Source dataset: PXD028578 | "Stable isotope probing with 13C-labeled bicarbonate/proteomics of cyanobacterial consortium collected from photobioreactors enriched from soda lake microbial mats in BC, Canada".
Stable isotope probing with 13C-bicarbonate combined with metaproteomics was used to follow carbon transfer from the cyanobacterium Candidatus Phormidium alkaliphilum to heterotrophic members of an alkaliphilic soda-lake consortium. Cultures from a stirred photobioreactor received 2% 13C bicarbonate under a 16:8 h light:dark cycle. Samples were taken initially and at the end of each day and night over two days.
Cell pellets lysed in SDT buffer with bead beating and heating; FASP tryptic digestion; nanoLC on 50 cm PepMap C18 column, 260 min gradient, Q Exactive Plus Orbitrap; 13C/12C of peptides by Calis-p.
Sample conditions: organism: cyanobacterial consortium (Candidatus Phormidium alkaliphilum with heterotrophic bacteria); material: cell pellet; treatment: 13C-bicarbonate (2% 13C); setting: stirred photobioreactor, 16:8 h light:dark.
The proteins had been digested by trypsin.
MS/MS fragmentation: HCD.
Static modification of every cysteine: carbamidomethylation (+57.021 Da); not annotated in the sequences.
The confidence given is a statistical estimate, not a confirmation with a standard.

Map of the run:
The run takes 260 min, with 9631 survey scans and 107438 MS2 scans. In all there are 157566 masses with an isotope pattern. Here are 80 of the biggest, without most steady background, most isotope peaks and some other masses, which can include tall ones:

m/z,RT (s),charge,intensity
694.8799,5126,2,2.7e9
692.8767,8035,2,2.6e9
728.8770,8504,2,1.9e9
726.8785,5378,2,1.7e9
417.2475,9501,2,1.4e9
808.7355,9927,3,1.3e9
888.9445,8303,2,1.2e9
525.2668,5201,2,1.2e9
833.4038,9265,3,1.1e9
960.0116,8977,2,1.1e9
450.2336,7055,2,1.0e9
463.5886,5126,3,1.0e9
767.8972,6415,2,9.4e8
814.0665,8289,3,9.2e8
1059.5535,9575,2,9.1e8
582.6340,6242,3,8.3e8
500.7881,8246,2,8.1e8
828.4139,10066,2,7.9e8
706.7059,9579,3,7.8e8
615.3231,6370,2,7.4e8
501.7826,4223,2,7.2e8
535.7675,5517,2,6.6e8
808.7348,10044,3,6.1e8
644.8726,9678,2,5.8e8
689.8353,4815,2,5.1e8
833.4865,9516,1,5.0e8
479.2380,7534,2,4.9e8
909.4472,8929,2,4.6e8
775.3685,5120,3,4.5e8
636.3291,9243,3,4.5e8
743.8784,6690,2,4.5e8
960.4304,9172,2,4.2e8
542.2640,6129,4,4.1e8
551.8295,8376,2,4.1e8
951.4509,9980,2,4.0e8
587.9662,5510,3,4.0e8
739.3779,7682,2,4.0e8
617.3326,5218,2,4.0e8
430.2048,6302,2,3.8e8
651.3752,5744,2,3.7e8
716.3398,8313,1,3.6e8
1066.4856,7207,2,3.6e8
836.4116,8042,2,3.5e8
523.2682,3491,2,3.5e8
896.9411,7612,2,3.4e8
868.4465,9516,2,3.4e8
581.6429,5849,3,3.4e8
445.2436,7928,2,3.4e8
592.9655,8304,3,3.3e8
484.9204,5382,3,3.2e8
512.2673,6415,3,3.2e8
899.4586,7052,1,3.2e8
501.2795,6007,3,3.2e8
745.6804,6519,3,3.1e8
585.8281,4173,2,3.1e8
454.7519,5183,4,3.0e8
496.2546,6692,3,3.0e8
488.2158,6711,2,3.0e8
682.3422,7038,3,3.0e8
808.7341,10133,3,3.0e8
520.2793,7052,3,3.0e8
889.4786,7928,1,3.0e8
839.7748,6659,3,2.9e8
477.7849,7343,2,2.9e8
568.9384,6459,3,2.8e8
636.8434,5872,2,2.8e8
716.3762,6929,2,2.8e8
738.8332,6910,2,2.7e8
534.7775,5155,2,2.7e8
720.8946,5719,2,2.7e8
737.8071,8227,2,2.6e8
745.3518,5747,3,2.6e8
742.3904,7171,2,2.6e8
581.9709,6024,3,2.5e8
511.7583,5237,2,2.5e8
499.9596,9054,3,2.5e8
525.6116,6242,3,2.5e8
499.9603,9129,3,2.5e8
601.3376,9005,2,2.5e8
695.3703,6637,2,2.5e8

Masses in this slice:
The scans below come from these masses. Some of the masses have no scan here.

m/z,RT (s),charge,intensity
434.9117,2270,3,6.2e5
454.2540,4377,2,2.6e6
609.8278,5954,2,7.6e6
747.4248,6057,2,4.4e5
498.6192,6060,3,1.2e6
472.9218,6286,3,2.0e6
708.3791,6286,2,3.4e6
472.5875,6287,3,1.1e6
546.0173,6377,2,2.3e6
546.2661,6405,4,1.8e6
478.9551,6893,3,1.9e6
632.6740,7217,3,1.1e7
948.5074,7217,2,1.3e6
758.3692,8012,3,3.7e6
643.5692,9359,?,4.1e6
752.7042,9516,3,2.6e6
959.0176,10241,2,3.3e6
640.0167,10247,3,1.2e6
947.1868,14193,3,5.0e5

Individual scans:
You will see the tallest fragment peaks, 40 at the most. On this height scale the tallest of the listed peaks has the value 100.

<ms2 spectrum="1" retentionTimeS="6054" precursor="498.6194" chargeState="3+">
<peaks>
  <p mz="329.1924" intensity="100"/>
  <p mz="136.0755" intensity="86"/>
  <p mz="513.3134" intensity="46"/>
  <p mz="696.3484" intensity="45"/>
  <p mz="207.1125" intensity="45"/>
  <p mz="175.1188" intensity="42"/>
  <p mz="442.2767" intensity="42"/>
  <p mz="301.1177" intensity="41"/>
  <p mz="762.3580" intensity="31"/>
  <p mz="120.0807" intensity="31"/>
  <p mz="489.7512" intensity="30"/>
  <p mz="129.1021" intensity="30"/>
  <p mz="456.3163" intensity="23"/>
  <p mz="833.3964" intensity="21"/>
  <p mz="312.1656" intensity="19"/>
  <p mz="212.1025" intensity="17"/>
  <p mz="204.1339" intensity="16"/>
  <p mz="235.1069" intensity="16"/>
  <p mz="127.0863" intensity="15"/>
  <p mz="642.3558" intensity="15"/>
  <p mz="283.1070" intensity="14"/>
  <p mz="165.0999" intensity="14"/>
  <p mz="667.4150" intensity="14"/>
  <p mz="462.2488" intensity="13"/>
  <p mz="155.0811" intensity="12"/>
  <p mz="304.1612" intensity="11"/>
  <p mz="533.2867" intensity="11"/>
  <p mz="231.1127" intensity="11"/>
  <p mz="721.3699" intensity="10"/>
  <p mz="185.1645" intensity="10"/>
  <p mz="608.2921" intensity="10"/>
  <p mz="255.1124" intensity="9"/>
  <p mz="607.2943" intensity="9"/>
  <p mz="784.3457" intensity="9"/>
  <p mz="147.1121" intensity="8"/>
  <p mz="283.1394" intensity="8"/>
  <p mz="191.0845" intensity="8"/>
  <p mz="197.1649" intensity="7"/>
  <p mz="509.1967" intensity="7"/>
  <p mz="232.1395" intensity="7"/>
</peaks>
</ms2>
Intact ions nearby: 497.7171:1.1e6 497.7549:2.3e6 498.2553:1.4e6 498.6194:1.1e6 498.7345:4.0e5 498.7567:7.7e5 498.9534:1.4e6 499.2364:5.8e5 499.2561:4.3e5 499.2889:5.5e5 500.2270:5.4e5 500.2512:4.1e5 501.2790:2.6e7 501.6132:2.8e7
What each peak is: y1 175.12 | y2 232.14 | y3 329.19 | y3(2+) 165.10 | y4 442.28 | y5 513.31 | y6 642.36 | b4 456.32 | b6 667.42 | y3-NH3 312.17 | PNA internal 283.14
First choice: KLTLPNANEALPGR
Confidence in the match: firm

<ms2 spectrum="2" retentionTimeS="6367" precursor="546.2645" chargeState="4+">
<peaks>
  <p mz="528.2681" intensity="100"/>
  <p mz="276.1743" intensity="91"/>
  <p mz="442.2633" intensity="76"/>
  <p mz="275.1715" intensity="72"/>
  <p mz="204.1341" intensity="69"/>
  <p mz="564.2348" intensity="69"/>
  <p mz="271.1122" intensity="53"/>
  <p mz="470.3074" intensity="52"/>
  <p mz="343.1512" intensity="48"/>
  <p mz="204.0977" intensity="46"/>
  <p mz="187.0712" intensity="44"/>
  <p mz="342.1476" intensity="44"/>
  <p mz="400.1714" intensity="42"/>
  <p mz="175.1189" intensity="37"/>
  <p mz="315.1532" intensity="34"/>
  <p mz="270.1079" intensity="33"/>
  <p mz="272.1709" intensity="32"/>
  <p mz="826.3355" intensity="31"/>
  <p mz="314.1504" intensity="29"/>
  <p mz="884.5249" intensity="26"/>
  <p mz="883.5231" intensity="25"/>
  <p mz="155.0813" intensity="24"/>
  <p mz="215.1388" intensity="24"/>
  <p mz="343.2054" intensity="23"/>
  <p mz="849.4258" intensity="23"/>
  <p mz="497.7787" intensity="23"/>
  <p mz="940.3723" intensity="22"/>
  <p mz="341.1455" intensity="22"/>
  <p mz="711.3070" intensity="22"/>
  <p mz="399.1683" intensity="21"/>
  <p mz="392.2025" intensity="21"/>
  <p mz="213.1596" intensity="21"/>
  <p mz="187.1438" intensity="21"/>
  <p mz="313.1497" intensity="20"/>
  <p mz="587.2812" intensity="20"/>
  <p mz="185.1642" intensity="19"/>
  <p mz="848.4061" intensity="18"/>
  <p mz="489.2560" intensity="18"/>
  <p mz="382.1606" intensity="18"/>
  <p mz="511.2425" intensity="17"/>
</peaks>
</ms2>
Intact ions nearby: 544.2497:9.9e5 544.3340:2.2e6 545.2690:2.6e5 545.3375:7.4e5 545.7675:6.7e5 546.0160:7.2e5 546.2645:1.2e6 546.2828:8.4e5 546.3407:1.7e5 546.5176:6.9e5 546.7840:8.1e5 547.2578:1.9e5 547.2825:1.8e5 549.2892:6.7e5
What each peak is: y1 175.12 | y4 470.31 | y8 883.52 | y8(2+) 442.26 | b4 564.23 | b5 711.31 | b6 826.34 | b7 940.37 | y9-H2O(2+) 497.78 | y8 isotope 884.52
First choice: RYEDFDNLDEPGMKPVVR with an M+2 precursor
Confidence in the match: fair
Not ruled out: RYEDFDN[+0.9840]LDEPGMKPVVR with an M+1 precursor (speculative)
A deamidated peptide is hard to tell from a heavier isotope of the unmodified one.

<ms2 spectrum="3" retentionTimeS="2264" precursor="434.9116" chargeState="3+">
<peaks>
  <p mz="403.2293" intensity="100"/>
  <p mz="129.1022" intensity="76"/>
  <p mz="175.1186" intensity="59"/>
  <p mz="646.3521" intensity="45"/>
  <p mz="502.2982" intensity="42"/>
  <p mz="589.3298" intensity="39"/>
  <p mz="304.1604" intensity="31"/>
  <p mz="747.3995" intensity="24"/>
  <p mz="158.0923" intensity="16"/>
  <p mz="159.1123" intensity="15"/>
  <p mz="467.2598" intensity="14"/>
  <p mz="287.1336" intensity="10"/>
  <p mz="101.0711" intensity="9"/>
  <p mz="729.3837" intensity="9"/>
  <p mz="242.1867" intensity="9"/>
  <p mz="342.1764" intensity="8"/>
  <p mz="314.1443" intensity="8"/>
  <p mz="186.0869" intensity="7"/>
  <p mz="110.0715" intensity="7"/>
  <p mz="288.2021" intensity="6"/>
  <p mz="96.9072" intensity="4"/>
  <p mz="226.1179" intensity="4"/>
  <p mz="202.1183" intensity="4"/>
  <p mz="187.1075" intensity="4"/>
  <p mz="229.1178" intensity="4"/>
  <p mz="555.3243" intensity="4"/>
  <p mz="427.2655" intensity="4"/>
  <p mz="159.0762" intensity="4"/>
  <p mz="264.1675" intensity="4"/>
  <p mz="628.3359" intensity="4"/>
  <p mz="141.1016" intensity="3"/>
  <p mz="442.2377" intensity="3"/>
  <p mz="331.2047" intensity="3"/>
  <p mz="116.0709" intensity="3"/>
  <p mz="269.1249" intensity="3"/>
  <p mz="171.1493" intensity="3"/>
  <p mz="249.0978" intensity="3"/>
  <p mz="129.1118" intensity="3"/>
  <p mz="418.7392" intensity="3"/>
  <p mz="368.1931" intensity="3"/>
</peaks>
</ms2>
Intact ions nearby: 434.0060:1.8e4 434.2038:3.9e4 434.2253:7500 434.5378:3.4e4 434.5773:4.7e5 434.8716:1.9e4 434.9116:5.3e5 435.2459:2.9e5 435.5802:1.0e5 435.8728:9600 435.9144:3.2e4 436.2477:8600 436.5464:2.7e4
What each peak is: y1 175.12 | y2 304.16 | y3 403.23 | y3(2+) 202.12 | y4 502.30 | y5 589.33 | y6 646.35 | y7 747.40 | b2 242.19 | b4 427.27 | b5 555.32 | y1-NH3 158.09 | y2-NH3 287.13 | y6-H2O 628.34 | y7-H2O 729.38 | TG internal 159.08 | SV-CO internal 159.11 | NA internal 186.09 | SV internal 187.11 | VE internal 229.12 | NAQ internal 314.14 | KNAQ internal 442.24 | immonium Q 101.07 | immonium R 129.11
First choice: LKNAQTGSVVER with an M+1 precursor
Confidence in the match: firm

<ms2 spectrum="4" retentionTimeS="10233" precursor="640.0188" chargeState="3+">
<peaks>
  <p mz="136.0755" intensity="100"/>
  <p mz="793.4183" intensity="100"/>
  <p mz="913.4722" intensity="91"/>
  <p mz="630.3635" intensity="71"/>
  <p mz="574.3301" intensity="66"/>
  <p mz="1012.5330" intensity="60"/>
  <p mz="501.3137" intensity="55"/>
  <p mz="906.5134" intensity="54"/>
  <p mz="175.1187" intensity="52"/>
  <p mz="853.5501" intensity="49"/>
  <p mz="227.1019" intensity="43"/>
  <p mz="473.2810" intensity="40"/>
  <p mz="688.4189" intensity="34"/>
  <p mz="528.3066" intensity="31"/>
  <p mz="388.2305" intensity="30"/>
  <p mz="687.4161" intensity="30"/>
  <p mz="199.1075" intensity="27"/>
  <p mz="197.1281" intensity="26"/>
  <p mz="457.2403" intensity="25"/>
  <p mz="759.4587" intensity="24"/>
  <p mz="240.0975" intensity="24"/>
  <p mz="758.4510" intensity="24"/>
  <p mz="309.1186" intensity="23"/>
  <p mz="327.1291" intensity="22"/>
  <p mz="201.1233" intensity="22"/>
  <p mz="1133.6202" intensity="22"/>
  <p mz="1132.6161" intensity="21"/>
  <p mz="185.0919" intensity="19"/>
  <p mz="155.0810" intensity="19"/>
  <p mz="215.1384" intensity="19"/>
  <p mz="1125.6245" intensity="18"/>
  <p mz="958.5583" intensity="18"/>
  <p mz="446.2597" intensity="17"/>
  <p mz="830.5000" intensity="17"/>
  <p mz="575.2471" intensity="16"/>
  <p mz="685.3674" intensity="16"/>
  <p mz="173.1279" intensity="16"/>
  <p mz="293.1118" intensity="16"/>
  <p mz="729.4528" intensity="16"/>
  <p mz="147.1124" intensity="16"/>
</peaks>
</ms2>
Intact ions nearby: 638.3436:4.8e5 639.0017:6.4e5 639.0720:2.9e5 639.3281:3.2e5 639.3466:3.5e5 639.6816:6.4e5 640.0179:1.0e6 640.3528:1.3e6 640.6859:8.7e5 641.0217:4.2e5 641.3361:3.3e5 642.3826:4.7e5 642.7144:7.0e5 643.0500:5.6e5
What each peak is: y1 175.12 | y4 473.28 | y5 574.33 | y6 687.42 | y7 758.45 | b5 457.24 | y6 isotope 688.42 | y7 isotope 759.46
First choice: QGTLGQLSPEFALTGQLR with an M+2 precursor
Confidence in the match: good

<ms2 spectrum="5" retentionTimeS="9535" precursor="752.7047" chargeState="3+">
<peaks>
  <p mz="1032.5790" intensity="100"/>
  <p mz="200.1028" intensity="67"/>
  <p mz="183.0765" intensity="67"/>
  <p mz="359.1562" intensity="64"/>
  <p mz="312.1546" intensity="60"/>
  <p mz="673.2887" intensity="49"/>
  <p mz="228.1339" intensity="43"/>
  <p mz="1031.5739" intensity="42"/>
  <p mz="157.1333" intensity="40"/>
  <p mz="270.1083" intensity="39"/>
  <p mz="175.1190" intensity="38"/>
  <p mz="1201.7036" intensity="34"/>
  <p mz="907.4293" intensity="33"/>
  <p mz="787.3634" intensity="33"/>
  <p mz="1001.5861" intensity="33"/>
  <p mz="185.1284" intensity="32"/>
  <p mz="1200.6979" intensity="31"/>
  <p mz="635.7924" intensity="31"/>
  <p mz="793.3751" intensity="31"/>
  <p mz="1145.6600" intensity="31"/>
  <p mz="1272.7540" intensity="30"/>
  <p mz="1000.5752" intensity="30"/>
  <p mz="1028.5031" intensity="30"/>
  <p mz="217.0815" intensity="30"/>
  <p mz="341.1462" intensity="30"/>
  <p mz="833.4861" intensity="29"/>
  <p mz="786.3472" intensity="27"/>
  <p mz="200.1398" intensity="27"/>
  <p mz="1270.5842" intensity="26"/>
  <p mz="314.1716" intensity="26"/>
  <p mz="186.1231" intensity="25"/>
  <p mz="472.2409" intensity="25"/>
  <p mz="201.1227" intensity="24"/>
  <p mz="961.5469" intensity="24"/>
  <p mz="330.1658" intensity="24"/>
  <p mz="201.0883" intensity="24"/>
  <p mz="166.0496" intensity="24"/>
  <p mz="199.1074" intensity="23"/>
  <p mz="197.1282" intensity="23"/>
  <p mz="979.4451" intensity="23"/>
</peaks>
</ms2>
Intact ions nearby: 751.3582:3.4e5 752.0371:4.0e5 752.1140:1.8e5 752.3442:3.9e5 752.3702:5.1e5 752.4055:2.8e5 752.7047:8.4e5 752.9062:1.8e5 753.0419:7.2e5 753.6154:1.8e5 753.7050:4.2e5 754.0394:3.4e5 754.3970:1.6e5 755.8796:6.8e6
What each peak is: y1 175.12 | y9 1000.58 | y11 1200.70 | b2 200.10 | b2-NH3 183.08 | y9 isotope 1001.59 | y11 isotope 1201.70
First choice: AQEGSESMYASIDLVADKIAR with an M+2 precursor
Confidence in the match: tentative

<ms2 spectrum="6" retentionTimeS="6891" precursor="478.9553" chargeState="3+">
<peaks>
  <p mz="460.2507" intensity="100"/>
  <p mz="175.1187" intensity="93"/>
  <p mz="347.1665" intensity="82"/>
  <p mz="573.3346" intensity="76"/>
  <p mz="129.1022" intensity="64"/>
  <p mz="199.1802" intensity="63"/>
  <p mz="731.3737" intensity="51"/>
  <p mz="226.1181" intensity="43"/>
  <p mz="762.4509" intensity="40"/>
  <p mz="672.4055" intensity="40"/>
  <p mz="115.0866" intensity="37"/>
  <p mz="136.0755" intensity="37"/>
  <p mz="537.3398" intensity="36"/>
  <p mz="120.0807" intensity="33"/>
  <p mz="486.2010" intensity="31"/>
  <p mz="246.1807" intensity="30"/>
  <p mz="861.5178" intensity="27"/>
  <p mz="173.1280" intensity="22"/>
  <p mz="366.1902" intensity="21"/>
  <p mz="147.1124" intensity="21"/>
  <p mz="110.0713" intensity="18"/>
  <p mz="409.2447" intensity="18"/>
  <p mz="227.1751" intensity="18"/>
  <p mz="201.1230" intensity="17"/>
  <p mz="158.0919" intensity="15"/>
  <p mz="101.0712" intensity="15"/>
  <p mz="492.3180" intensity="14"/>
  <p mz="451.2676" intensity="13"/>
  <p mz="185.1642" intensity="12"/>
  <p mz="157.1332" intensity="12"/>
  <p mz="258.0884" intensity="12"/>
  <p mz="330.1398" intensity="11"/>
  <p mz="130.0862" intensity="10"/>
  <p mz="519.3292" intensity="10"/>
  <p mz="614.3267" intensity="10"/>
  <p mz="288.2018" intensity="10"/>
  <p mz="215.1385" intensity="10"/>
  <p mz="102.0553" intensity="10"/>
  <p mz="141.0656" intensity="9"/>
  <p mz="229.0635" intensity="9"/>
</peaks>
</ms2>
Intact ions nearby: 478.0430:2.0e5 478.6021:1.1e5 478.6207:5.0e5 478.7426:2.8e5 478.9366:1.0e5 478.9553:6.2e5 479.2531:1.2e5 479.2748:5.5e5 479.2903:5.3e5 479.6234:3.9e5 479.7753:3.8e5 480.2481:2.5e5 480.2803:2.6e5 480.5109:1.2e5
What each peak is: y1 175.12 | y3 347.17 | y4 460.25 | y5 573.33 | y6 672.41 | b5 537.34 | b7 762.45 | b8 861.52 | y1-NH3 158.09 | y3-NH3 330.14 | b5-H2O 519.33 | LL-CO internal 199.18 | IT internal 215.14 | PQ internal 226.12 | LL internal 227.18 | PPIT internal 409.24 | immonium Q 101.07
First choice: KPPITPQVLLGDR with an M+1 precursor
Confidence in the match: firm

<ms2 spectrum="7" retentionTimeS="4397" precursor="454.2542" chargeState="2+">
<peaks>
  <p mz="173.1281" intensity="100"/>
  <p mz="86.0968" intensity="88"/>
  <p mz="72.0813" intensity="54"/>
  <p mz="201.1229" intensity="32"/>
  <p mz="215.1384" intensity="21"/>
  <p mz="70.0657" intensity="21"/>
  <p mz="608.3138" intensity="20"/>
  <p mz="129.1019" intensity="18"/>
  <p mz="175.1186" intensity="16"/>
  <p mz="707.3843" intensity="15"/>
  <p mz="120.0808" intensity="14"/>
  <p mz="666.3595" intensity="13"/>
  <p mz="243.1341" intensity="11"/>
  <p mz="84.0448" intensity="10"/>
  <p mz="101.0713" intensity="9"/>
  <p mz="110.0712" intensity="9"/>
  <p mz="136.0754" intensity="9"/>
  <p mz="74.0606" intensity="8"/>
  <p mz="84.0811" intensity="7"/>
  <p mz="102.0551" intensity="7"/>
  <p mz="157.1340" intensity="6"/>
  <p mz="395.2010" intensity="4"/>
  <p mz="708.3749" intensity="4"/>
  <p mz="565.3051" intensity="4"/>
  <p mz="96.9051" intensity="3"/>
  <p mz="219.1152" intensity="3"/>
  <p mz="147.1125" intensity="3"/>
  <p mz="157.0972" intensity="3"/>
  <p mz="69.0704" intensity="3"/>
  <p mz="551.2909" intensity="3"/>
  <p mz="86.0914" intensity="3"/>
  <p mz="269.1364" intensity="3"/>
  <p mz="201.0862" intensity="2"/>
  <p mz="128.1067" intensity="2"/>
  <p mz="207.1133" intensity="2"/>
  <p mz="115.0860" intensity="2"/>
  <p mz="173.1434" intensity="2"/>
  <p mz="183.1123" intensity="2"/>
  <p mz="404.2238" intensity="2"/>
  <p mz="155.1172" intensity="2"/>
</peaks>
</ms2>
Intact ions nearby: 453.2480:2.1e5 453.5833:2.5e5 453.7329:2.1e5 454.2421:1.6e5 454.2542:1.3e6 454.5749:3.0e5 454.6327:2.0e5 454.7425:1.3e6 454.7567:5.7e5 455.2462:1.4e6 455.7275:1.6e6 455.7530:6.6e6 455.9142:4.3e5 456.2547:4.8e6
What each peak is: y1 175.12 | y3 404.22 | y4 551.29 | y5 608.31 | y6 707.38 | b2 201.12 | b2-H2O 183.11 | a1 74.06 | a2 173.13 | VG-CO internal 129.10 | VG internal 157.10 | immonium V 72.08 | immonium Q-NH3 84.04 | immonium Q 101.07 | immonium F 120.08
First choice: TVVGFQTR
Confidence in the match: firm

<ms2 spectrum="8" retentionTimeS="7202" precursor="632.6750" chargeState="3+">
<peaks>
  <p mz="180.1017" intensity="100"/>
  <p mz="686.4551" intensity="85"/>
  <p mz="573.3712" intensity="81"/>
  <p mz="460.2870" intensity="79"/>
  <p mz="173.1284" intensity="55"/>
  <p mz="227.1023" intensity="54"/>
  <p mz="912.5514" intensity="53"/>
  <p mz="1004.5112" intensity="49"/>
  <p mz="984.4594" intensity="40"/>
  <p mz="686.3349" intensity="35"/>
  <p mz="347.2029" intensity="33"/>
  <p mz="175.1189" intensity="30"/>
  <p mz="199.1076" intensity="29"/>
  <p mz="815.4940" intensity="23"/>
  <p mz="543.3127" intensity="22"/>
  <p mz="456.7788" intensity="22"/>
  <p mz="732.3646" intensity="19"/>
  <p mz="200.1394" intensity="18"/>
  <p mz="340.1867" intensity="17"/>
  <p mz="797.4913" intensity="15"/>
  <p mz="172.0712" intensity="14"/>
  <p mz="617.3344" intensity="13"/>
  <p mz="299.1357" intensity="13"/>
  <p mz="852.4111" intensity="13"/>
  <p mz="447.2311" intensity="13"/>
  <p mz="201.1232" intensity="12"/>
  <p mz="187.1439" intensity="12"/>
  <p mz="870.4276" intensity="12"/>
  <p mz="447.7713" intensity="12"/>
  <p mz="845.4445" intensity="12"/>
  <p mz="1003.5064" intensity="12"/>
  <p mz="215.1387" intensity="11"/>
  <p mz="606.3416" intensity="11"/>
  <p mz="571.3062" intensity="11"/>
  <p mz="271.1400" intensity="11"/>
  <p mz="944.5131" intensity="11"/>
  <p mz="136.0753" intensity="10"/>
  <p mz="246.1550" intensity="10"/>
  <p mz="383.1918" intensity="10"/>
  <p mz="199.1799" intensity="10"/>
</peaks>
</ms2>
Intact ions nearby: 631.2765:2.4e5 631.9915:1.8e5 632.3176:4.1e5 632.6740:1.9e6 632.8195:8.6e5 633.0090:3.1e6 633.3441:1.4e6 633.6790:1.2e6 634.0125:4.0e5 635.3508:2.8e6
What each peak is: y1 175.12 | y2 246.16 | y3 347.20 | y4 460.29 | y5 573.37 | y6 686.46 | y7 815.49 | y8 912.55 | y8(2+) 456.78 | b2 200.14 | b5 571.31 | b6 686.33 | b8 870.43 | b9 984.46 | y7-H2O 797.49 | y8-H2O(2+) 447.77 | b7-H2O(2+) 383.19 | b8-H2O 852.41 | a5 543.31 | LT-CO internal 187.14 | PE-CO internal 199.11 | LT internal 215.14 | PE internal 227.10 | PSN internal 299.14 | PEL internal 340.19
First choice: AKLEEDPSNPELILTAR
Confidence in the match: firm

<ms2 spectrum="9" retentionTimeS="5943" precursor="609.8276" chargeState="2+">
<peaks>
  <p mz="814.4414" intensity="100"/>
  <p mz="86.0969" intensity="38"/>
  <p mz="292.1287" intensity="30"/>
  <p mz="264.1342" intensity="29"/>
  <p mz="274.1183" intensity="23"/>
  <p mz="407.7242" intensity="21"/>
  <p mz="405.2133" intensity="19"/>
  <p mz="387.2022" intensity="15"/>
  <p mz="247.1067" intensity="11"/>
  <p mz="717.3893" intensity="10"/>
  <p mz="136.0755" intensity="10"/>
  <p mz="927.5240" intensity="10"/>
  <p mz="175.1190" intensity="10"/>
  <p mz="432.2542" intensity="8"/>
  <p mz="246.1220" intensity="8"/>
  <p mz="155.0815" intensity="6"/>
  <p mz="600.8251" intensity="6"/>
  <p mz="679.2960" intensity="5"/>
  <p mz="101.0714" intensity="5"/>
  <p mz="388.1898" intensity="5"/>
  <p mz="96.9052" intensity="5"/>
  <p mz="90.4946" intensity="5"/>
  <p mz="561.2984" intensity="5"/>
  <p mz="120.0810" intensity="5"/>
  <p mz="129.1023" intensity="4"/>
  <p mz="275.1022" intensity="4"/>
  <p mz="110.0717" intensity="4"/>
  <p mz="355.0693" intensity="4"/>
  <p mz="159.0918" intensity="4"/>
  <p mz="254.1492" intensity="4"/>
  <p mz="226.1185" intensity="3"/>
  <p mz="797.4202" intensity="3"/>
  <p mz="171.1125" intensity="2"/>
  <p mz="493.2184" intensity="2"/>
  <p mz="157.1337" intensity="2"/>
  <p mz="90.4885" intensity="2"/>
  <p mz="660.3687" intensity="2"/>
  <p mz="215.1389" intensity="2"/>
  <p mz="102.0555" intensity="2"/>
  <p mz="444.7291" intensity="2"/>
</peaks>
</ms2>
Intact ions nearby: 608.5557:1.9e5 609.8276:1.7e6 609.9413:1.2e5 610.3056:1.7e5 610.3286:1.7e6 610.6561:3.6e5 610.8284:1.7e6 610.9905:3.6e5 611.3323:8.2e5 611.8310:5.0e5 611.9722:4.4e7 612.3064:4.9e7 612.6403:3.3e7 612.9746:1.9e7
What each peak is: y1 175.12 | y4 432.25 | y5 561.30 | y6 660.37 | y7 717.39 | y8 814.44 | y8(2+) 407.72 | y9 927.52 | b2 292.13 | b3 405.21 | y8-NH3 797.42 | b2-H2O 274.12 | b2-NH3 275.10 | b3-H2O 387.20 | b3-NH3 388.19 | a1 101.07 | a2 264.13 | precursor-H2O(2+) 600.83 | PG internal 155.08 | PGV internal 254.15 | immonium L/I 86.10 | immonium E 102.06 | immonium Y 136.08
First choice: QYIPGVETGVR
Confidence in the match: firm

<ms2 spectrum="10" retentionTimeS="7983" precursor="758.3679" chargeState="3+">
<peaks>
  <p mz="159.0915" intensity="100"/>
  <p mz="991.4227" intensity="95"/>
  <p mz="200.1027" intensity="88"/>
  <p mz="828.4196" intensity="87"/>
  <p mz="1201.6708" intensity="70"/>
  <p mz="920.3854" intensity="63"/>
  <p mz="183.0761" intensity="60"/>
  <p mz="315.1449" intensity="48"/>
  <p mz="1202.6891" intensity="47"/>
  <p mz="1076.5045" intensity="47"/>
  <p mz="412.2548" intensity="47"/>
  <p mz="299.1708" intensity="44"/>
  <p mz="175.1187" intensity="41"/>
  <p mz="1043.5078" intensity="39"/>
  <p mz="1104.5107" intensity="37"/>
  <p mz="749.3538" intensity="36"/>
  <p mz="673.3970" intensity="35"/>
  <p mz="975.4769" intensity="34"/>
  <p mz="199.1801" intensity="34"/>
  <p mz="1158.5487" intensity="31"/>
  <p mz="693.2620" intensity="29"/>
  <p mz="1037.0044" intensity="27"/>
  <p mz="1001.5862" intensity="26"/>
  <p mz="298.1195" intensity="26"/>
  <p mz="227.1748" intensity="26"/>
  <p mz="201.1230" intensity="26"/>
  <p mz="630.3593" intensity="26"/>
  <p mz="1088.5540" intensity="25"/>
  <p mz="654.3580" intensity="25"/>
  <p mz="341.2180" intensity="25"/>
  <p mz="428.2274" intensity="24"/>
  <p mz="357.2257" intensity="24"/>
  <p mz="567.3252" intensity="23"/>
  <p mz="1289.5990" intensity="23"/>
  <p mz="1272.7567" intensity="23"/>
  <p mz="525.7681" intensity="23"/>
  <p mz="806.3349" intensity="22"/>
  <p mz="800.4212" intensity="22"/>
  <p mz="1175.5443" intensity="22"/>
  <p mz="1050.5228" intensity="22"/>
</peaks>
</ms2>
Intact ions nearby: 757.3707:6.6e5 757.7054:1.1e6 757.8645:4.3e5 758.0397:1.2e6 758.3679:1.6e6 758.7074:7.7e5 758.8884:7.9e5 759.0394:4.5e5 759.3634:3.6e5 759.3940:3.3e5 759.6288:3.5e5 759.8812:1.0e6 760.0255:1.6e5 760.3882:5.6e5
What each peak is: y1 175.12 | y6 673.40 | b2 200.10 | b2-NH3 183.08
First choice: AQEGSESM[+15.9949]YASIDLVADKIAR with an M+3 precursor
Confidence in the match: tentative

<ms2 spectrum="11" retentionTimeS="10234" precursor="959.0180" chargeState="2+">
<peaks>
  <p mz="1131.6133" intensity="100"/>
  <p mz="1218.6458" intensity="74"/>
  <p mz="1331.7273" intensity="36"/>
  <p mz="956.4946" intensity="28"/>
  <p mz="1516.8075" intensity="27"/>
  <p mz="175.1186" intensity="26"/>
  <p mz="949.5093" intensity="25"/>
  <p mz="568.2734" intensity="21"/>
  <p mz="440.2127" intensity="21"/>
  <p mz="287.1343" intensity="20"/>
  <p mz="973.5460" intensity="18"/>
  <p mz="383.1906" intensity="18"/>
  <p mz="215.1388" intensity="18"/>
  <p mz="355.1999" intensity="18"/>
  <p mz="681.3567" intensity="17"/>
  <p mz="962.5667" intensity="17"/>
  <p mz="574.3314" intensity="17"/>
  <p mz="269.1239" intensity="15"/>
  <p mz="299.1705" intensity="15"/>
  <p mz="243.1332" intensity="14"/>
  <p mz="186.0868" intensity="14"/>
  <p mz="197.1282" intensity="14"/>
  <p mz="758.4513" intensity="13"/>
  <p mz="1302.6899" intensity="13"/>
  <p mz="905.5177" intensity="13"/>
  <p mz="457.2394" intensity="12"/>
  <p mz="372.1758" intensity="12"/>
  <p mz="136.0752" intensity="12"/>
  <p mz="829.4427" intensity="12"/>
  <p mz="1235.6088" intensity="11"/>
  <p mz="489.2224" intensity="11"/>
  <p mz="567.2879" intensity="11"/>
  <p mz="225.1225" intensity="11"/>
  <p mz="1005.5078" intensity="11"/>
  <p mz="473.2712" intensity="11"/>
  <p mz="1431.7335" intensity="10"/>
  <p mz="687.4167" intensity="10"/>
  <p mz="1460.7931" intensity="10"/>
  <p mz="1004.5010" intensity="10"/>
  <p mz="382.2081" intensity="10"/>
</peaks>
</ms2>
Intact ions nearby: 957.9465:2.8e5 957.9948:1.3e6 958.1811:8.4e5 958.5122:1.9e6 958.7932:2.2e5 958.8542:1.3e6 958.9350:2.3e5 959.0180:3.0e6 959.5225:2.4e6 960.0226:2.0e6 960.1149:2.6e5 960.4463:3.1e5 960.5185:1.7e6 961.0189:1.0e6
What each peak is: y1 175.12 | y5 574.33 | y6 687.42 | y7 758.45 | y8 905.52 | y10 1131.61 | y11 1218.65 | y12 1331.73 | y14 1516.81 | b2 186.09 | b3 287.13 | b5 457.24 | b3-H2O 269.12 | b4-H2O 382.21 | b4-NH3 383.19 | b5-NH3 440.21 | b6-H2O 567.29 | b6-NH3 568.27 | b7-NH3 681.36 | precursor-H2O(2+) 949.51 | TL-H2O internal 197.13 | TL internal 215.14 | LGQ internal 299.17
First choice: QGTLGQLSPEFALTGQLR with an M+1 precursor
Confidence in the match: firm

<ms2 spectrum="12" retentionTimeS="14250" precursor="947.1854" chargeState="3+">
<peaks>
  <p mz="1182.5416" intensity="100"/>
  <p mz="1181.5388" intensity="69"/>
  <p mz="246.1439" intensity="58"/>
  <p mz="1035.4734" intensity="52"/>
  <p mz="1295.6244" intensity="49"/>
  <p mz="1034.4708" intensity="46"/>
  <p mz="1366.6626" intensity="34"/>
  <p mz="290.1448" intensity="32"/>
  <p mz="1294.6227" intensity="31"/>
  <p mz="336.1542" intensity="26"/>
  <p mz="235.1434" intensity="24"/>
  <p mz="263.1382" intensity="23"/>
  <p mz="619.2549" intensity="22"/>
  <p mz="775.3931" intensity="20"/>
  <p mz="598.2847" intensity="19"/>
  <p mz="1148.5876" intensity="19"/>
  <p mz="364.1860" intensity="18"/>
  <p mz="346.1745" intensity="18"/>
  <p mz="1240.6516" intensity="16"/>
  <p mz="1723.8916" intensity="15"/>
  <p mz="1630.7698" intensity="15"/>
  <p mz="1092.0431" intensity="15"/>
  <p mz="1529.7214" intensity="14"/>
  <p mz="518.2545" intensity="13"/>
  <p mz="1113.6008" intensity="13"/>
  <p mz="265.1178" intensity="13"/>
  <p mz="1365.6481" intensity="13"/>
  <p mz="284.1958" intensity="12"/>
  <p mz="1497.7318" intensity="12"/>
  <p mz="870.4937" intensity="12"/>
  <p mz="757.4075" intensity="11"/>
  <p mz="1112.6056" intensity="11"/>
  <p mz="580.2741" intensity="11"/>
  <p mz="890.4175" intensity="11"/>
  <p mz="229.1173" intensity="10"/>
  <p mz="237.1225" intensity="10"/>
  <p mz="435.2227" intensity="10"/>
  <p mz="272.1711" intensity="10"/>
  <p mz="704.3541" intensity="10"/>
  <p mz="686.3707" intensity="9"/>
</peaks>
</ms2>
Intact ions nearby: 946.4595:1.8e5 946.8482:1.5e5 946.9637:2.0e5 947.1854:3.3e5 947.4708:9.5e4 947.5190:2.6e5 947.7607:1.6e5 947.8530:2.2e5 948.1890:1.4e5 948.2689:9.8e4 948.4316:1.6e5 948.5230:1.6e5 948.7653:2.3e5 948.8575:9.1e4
What each peak is: y2 246.14 | y2-NH3 229.12
First choice: YAGTDIKLGSDEFVLLSEKDILAIVQ with an M+2 precursor
Confidence in the match: tentative

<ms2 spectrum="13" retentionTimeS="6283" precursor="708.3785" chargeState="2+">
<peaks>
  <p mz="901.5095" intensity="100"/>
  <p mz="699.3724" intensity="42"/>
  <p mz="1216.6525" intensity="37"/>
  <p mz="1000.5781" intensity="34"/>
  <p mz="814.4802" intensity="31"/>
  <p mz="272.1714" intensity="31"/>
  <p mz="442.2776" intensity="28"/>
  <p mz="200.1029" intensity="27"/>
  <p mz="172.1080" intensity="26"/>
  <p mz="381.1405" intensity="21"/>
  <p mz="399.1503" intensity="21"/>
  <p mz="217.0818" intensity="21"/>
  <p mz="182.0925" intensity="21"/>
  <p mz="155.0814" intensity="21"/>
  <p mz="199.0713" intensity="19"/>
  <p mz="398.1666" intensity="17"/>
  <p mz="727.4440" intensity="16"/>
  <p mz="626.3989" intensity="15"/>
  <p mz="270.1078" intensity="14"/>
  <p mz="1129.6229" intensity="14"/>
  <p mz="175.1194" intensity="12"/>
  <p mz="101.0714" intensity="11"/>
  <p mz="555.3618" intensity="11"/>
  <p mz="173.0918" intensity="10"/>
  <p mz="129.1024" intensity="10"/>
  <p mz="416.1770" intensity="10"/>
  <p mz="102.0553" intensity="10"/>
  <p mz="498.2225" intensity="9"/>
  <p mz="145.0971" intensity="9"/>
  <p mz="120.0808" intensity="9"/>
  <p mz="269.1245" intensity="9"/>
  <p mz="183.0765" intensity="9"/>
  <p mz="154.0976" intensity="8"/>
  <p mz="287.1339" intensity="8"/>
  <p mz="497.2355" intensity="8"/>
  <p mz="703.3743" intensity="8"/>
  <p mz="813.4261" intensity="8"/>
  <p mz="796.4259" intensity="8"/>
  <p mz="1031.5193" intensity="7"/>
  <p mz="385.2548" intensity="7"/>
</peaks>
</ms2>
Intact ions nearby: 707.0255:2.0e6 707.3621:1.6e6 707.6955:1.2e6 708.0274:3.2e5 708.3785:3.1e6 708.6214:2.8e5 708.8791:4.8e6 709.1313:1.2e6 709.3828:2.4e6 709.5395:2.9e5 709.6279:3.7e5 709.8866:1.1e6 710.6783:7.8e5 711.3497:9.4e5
What each peak is: y1 175.12 | y2 272.17 | y3 385.25 | y4 442.28 | y5 555.36 | y6 626.40 | y7 727.44 | y8 814.48 | y9 901.51 | y10 1000.58 | y11 1129.62 | y12 1216.65 | b2 200.10 | b3 287.13 | b4 416.18 | b2-H2O 182.09 | b2-NH3 183.08 | b3-H2O 269.12 | b3-NH3 270.11 | b4-H2O 398.17 | b4-NH3 399.15 | b5-H2O 497.24 | b5-NH3 498.22 | a1 101.07 | a2 172.11 | precursor-H2O(2+) 699.37 | TA-CO internal 145.10 | TA-H2O internal 155.08 | TA internal 173.09 | SE-H2O internal 199.07 | SE internal 217.08 | immonium E 102.06
First choice: QASEVSSTALGLPR
Confidence in the match: firm

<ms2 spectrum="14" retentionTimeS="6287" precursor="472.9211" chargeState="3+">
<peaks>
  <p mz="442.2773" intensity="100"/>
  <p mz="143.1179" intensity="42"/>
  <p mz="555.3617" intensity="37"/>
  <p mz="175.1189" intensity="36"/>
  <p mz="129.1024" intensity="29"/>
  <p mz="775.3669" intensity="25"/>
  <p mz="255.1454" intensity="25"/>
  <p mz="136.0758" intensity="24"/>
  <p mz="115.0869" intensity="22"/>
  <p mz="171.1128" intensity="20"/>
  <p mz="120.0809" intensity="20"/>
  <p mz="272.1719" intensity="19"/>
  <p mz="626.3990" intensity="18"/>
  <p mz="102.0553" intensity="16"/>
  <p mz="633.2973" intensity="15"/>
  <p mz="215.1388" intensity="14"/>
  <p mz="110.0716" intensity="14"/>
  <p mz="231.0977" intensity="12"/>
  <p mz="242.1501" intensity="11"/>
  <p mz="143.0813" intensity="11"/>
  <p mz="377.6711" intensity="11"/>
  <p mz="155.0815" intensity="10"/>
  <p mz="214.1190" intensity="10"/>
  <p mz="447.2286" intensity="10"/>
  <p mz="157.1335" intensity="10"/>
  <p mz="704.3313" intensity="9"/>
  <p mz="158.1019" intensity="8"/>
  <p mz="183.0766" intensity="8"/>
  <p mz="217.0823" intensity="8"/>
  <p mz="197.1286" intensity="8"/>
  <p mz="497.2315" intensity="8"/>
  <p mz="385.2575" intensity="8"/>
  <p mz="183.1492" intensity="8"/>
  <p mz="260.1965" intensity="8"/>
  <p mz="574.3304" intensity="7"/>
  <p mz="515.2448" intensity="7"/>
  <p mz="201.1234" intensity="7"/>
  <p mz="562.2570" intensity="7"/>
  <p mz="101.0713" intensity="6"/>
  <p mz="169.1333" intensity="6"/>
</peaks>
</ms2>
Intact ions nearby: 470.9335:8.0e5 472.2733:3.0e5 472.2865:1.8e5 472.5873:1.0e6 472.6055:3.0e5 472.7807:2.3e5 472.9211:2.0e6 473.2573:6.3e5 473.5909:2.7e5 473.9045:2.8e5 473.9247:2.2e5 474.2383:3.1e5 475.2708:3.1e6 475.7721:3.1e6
What each peak is: y1 175.12 | y2 272.17 | y3 385.26 | y4 442.28 | y5 555.36 | y6 626.40 | b5 515.24 | y2-NH3 255.15 | b2-NH3 183.08 | b5-H2O 497.23 | a1 101.07 | LG-CO internal 143.12 | LG internal 171.11 | SE internal 217.08 | ALG internal 242.15 | immonium E 102.06
First choice: QASEVSSTALGLPR with an M+1 precursor
Confidence in the match: firm

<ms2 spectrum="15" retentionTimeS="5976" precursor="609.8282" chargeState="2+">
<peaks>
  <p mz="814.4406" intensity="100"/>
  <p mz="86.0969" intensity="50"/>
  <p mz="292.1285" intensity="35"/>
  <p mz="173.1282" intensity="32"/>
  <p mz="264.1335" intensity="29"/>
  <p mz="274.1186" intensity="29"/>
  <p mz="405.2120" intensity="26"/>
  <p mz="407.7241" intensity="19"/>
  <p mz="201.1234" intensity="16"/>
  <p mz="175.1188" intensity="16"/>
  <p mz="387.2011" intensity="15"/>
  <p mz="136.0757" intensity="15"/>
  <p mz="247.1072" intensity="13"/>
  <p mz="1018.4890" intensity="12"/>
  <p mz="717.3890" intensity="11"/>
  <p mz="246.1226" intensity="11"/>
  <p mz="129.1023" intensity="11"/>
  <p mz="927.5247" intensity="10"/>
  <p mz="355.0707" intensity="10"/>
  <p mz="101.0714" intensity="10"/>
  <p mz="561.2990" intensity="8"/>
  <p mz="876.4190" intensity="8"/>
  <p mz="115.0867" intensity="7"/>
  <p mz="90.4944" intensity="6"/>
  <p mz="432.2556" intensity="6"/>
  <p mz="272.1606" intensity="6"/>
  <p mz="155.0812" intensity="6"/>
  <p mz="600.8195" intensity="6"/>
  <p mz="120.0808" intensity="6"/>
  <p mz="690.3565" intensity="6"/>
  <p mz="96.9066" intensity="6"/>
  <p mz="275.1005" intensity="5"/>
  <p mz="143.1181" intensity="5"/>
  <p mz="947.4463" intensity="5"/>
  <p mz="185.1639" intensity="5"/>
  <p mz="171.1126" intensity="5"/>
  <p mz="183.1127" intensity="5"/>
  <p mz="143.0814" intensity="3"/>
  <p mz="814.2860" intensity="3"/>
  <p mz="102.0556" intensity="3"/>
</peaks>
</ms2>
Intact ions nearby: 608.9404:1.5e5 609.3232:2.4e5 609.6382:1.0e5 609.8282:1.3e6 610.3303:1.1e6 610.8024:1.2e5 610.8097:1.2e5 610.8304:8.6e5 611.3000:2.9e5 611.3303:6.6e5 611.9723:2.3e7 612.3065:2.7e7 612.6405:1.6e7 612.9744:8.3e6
The same precursor as scan 9. Shared peaks include scan 9's b3, y1, y4, y5, y7, y8, y8(2+) and y9.
What each peak is: y1 175.12 | y4 432.26 | y5 561.30 | y7 717.39 | y8 814.44 | y8(2+) 407.72 | y9 927.52 | b2 292.13 | b3 405.21 | b2-H2O 274.12 | b2-NH3 275.10 | b3-H2O 387.20 | a1 101.07 | a2 264.13 | precursor-H2O(2+) 600.82 | PG internal 155.08 | immonium L/I 86.10 | immonium E 102.06 | immonium Y 136.08
First choice: QYIPGVETGVR
Confidence in the match: firm

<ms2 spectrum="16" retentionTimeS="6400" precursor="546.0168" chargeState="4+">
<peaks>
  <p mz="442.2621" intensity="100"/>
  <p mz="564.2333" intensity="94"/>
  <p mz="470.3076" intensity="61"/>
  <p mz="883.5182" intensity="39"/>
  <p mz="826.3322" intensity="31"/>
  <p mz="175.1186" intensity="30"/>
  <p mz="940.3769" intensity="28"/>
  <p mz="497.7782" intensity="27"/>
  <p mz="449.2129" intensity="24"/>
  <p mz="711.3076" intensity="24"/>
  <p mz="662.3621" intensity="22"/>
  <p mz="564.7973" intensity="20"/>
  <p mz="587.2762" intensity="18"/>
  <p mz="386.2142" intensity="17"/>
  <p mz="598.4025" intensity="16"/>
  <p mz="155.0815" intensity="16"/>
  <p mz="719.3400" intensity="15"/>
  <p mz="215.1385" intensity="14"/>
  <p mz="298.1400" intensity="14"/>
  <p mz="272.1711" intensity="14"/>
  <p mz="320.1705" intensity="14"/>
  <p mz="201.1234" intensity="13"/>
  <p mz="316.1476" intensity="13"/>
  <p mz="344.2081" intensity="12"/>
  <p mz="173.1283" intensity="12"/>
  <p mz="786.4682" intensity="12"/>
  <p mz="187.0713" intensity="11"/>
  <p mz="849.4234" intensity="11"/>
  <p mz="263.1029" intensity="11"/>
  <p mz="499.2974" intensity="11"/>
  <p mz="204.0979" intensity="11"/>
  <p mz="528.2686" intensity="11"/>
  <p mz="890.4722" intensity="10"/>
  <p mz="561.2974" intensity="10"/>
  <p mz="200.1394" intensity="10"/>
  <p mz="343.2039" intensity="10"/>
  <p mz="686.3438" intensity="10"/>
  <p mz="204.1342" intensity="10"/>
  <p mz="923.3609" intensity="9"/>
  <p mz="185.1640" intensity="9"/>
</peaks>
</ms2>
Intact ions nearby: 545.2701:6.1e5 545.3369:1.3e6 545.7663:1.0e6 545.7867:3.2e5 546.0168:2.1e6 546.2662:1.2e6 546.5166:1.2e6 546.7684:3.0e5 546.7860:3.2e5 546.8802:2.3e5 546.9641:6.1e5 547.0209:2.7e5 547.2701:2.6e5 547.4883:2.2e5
What each peak is: y1 175.12 | y4 470.31 | y5 598.40 | y5(3+) 200.14 | y7 786.47 | y8 883.52 | y8(2+) 442.26 | b2 320.17 | b3 449.21 | b5 711.31 | b6 826.33 | b7 940.38 | y9-H2O(2+) 497.78 | PG internal 155.08 | DF internal 263.10
First choice: RYEDFDNLDEPGMKPVVR with an M+1 precursor
Confidence in the match: firm

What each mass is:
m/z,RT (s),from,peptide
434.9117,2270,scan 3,LKNAQTGSVVER with an M+1 precursor
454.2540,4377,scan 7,TVVGFQTR
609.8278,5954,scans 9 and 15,QYIPGVETGVR
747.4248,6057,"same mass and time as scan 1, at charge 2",KLTLPNANEALPGR
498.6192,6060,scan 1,KLTLPNANEALPGR
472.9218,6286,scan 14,QASEVSSTALGLPR with an M+1 precursor
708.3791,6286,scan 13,QASEVSSTALGLPR
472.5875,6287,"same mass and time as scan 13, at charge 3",QASEVSSTALGLPR
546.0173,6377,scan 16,RYEDFDNLDEPGMKPVVR with an M+1 precursor
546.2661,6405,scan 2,RYEDFDNLDEPGMKPVVR with an M+2 precursor (uncertain)
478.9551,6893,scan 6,KPPITPQVLLGDR with an M+1 precursor
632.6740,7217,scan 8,AKLEEDPSNPELILTAR
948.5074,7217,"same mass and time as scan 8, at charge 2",AKLEEDPSNPELILTAR
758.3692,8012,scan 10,AQEGSESM[+15.9949]YASIDLVADKIAR with an M+3 precursor (uncertain)
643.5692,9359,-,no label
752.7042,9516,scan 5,AQEGSESMYASIDLVADKIAR with an M+2 precursor (uncertain)
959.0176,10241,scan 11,QGTLGQLSPEFALTGQLR with an M+1 precursor
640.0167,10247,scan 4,QGTLGQLSPEFALTGQLR with an M+2 precursor
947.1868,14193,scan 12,YAGTDIKLGSDEFVLLSEKDILAIVQ with an M+2 precursor (only a guess)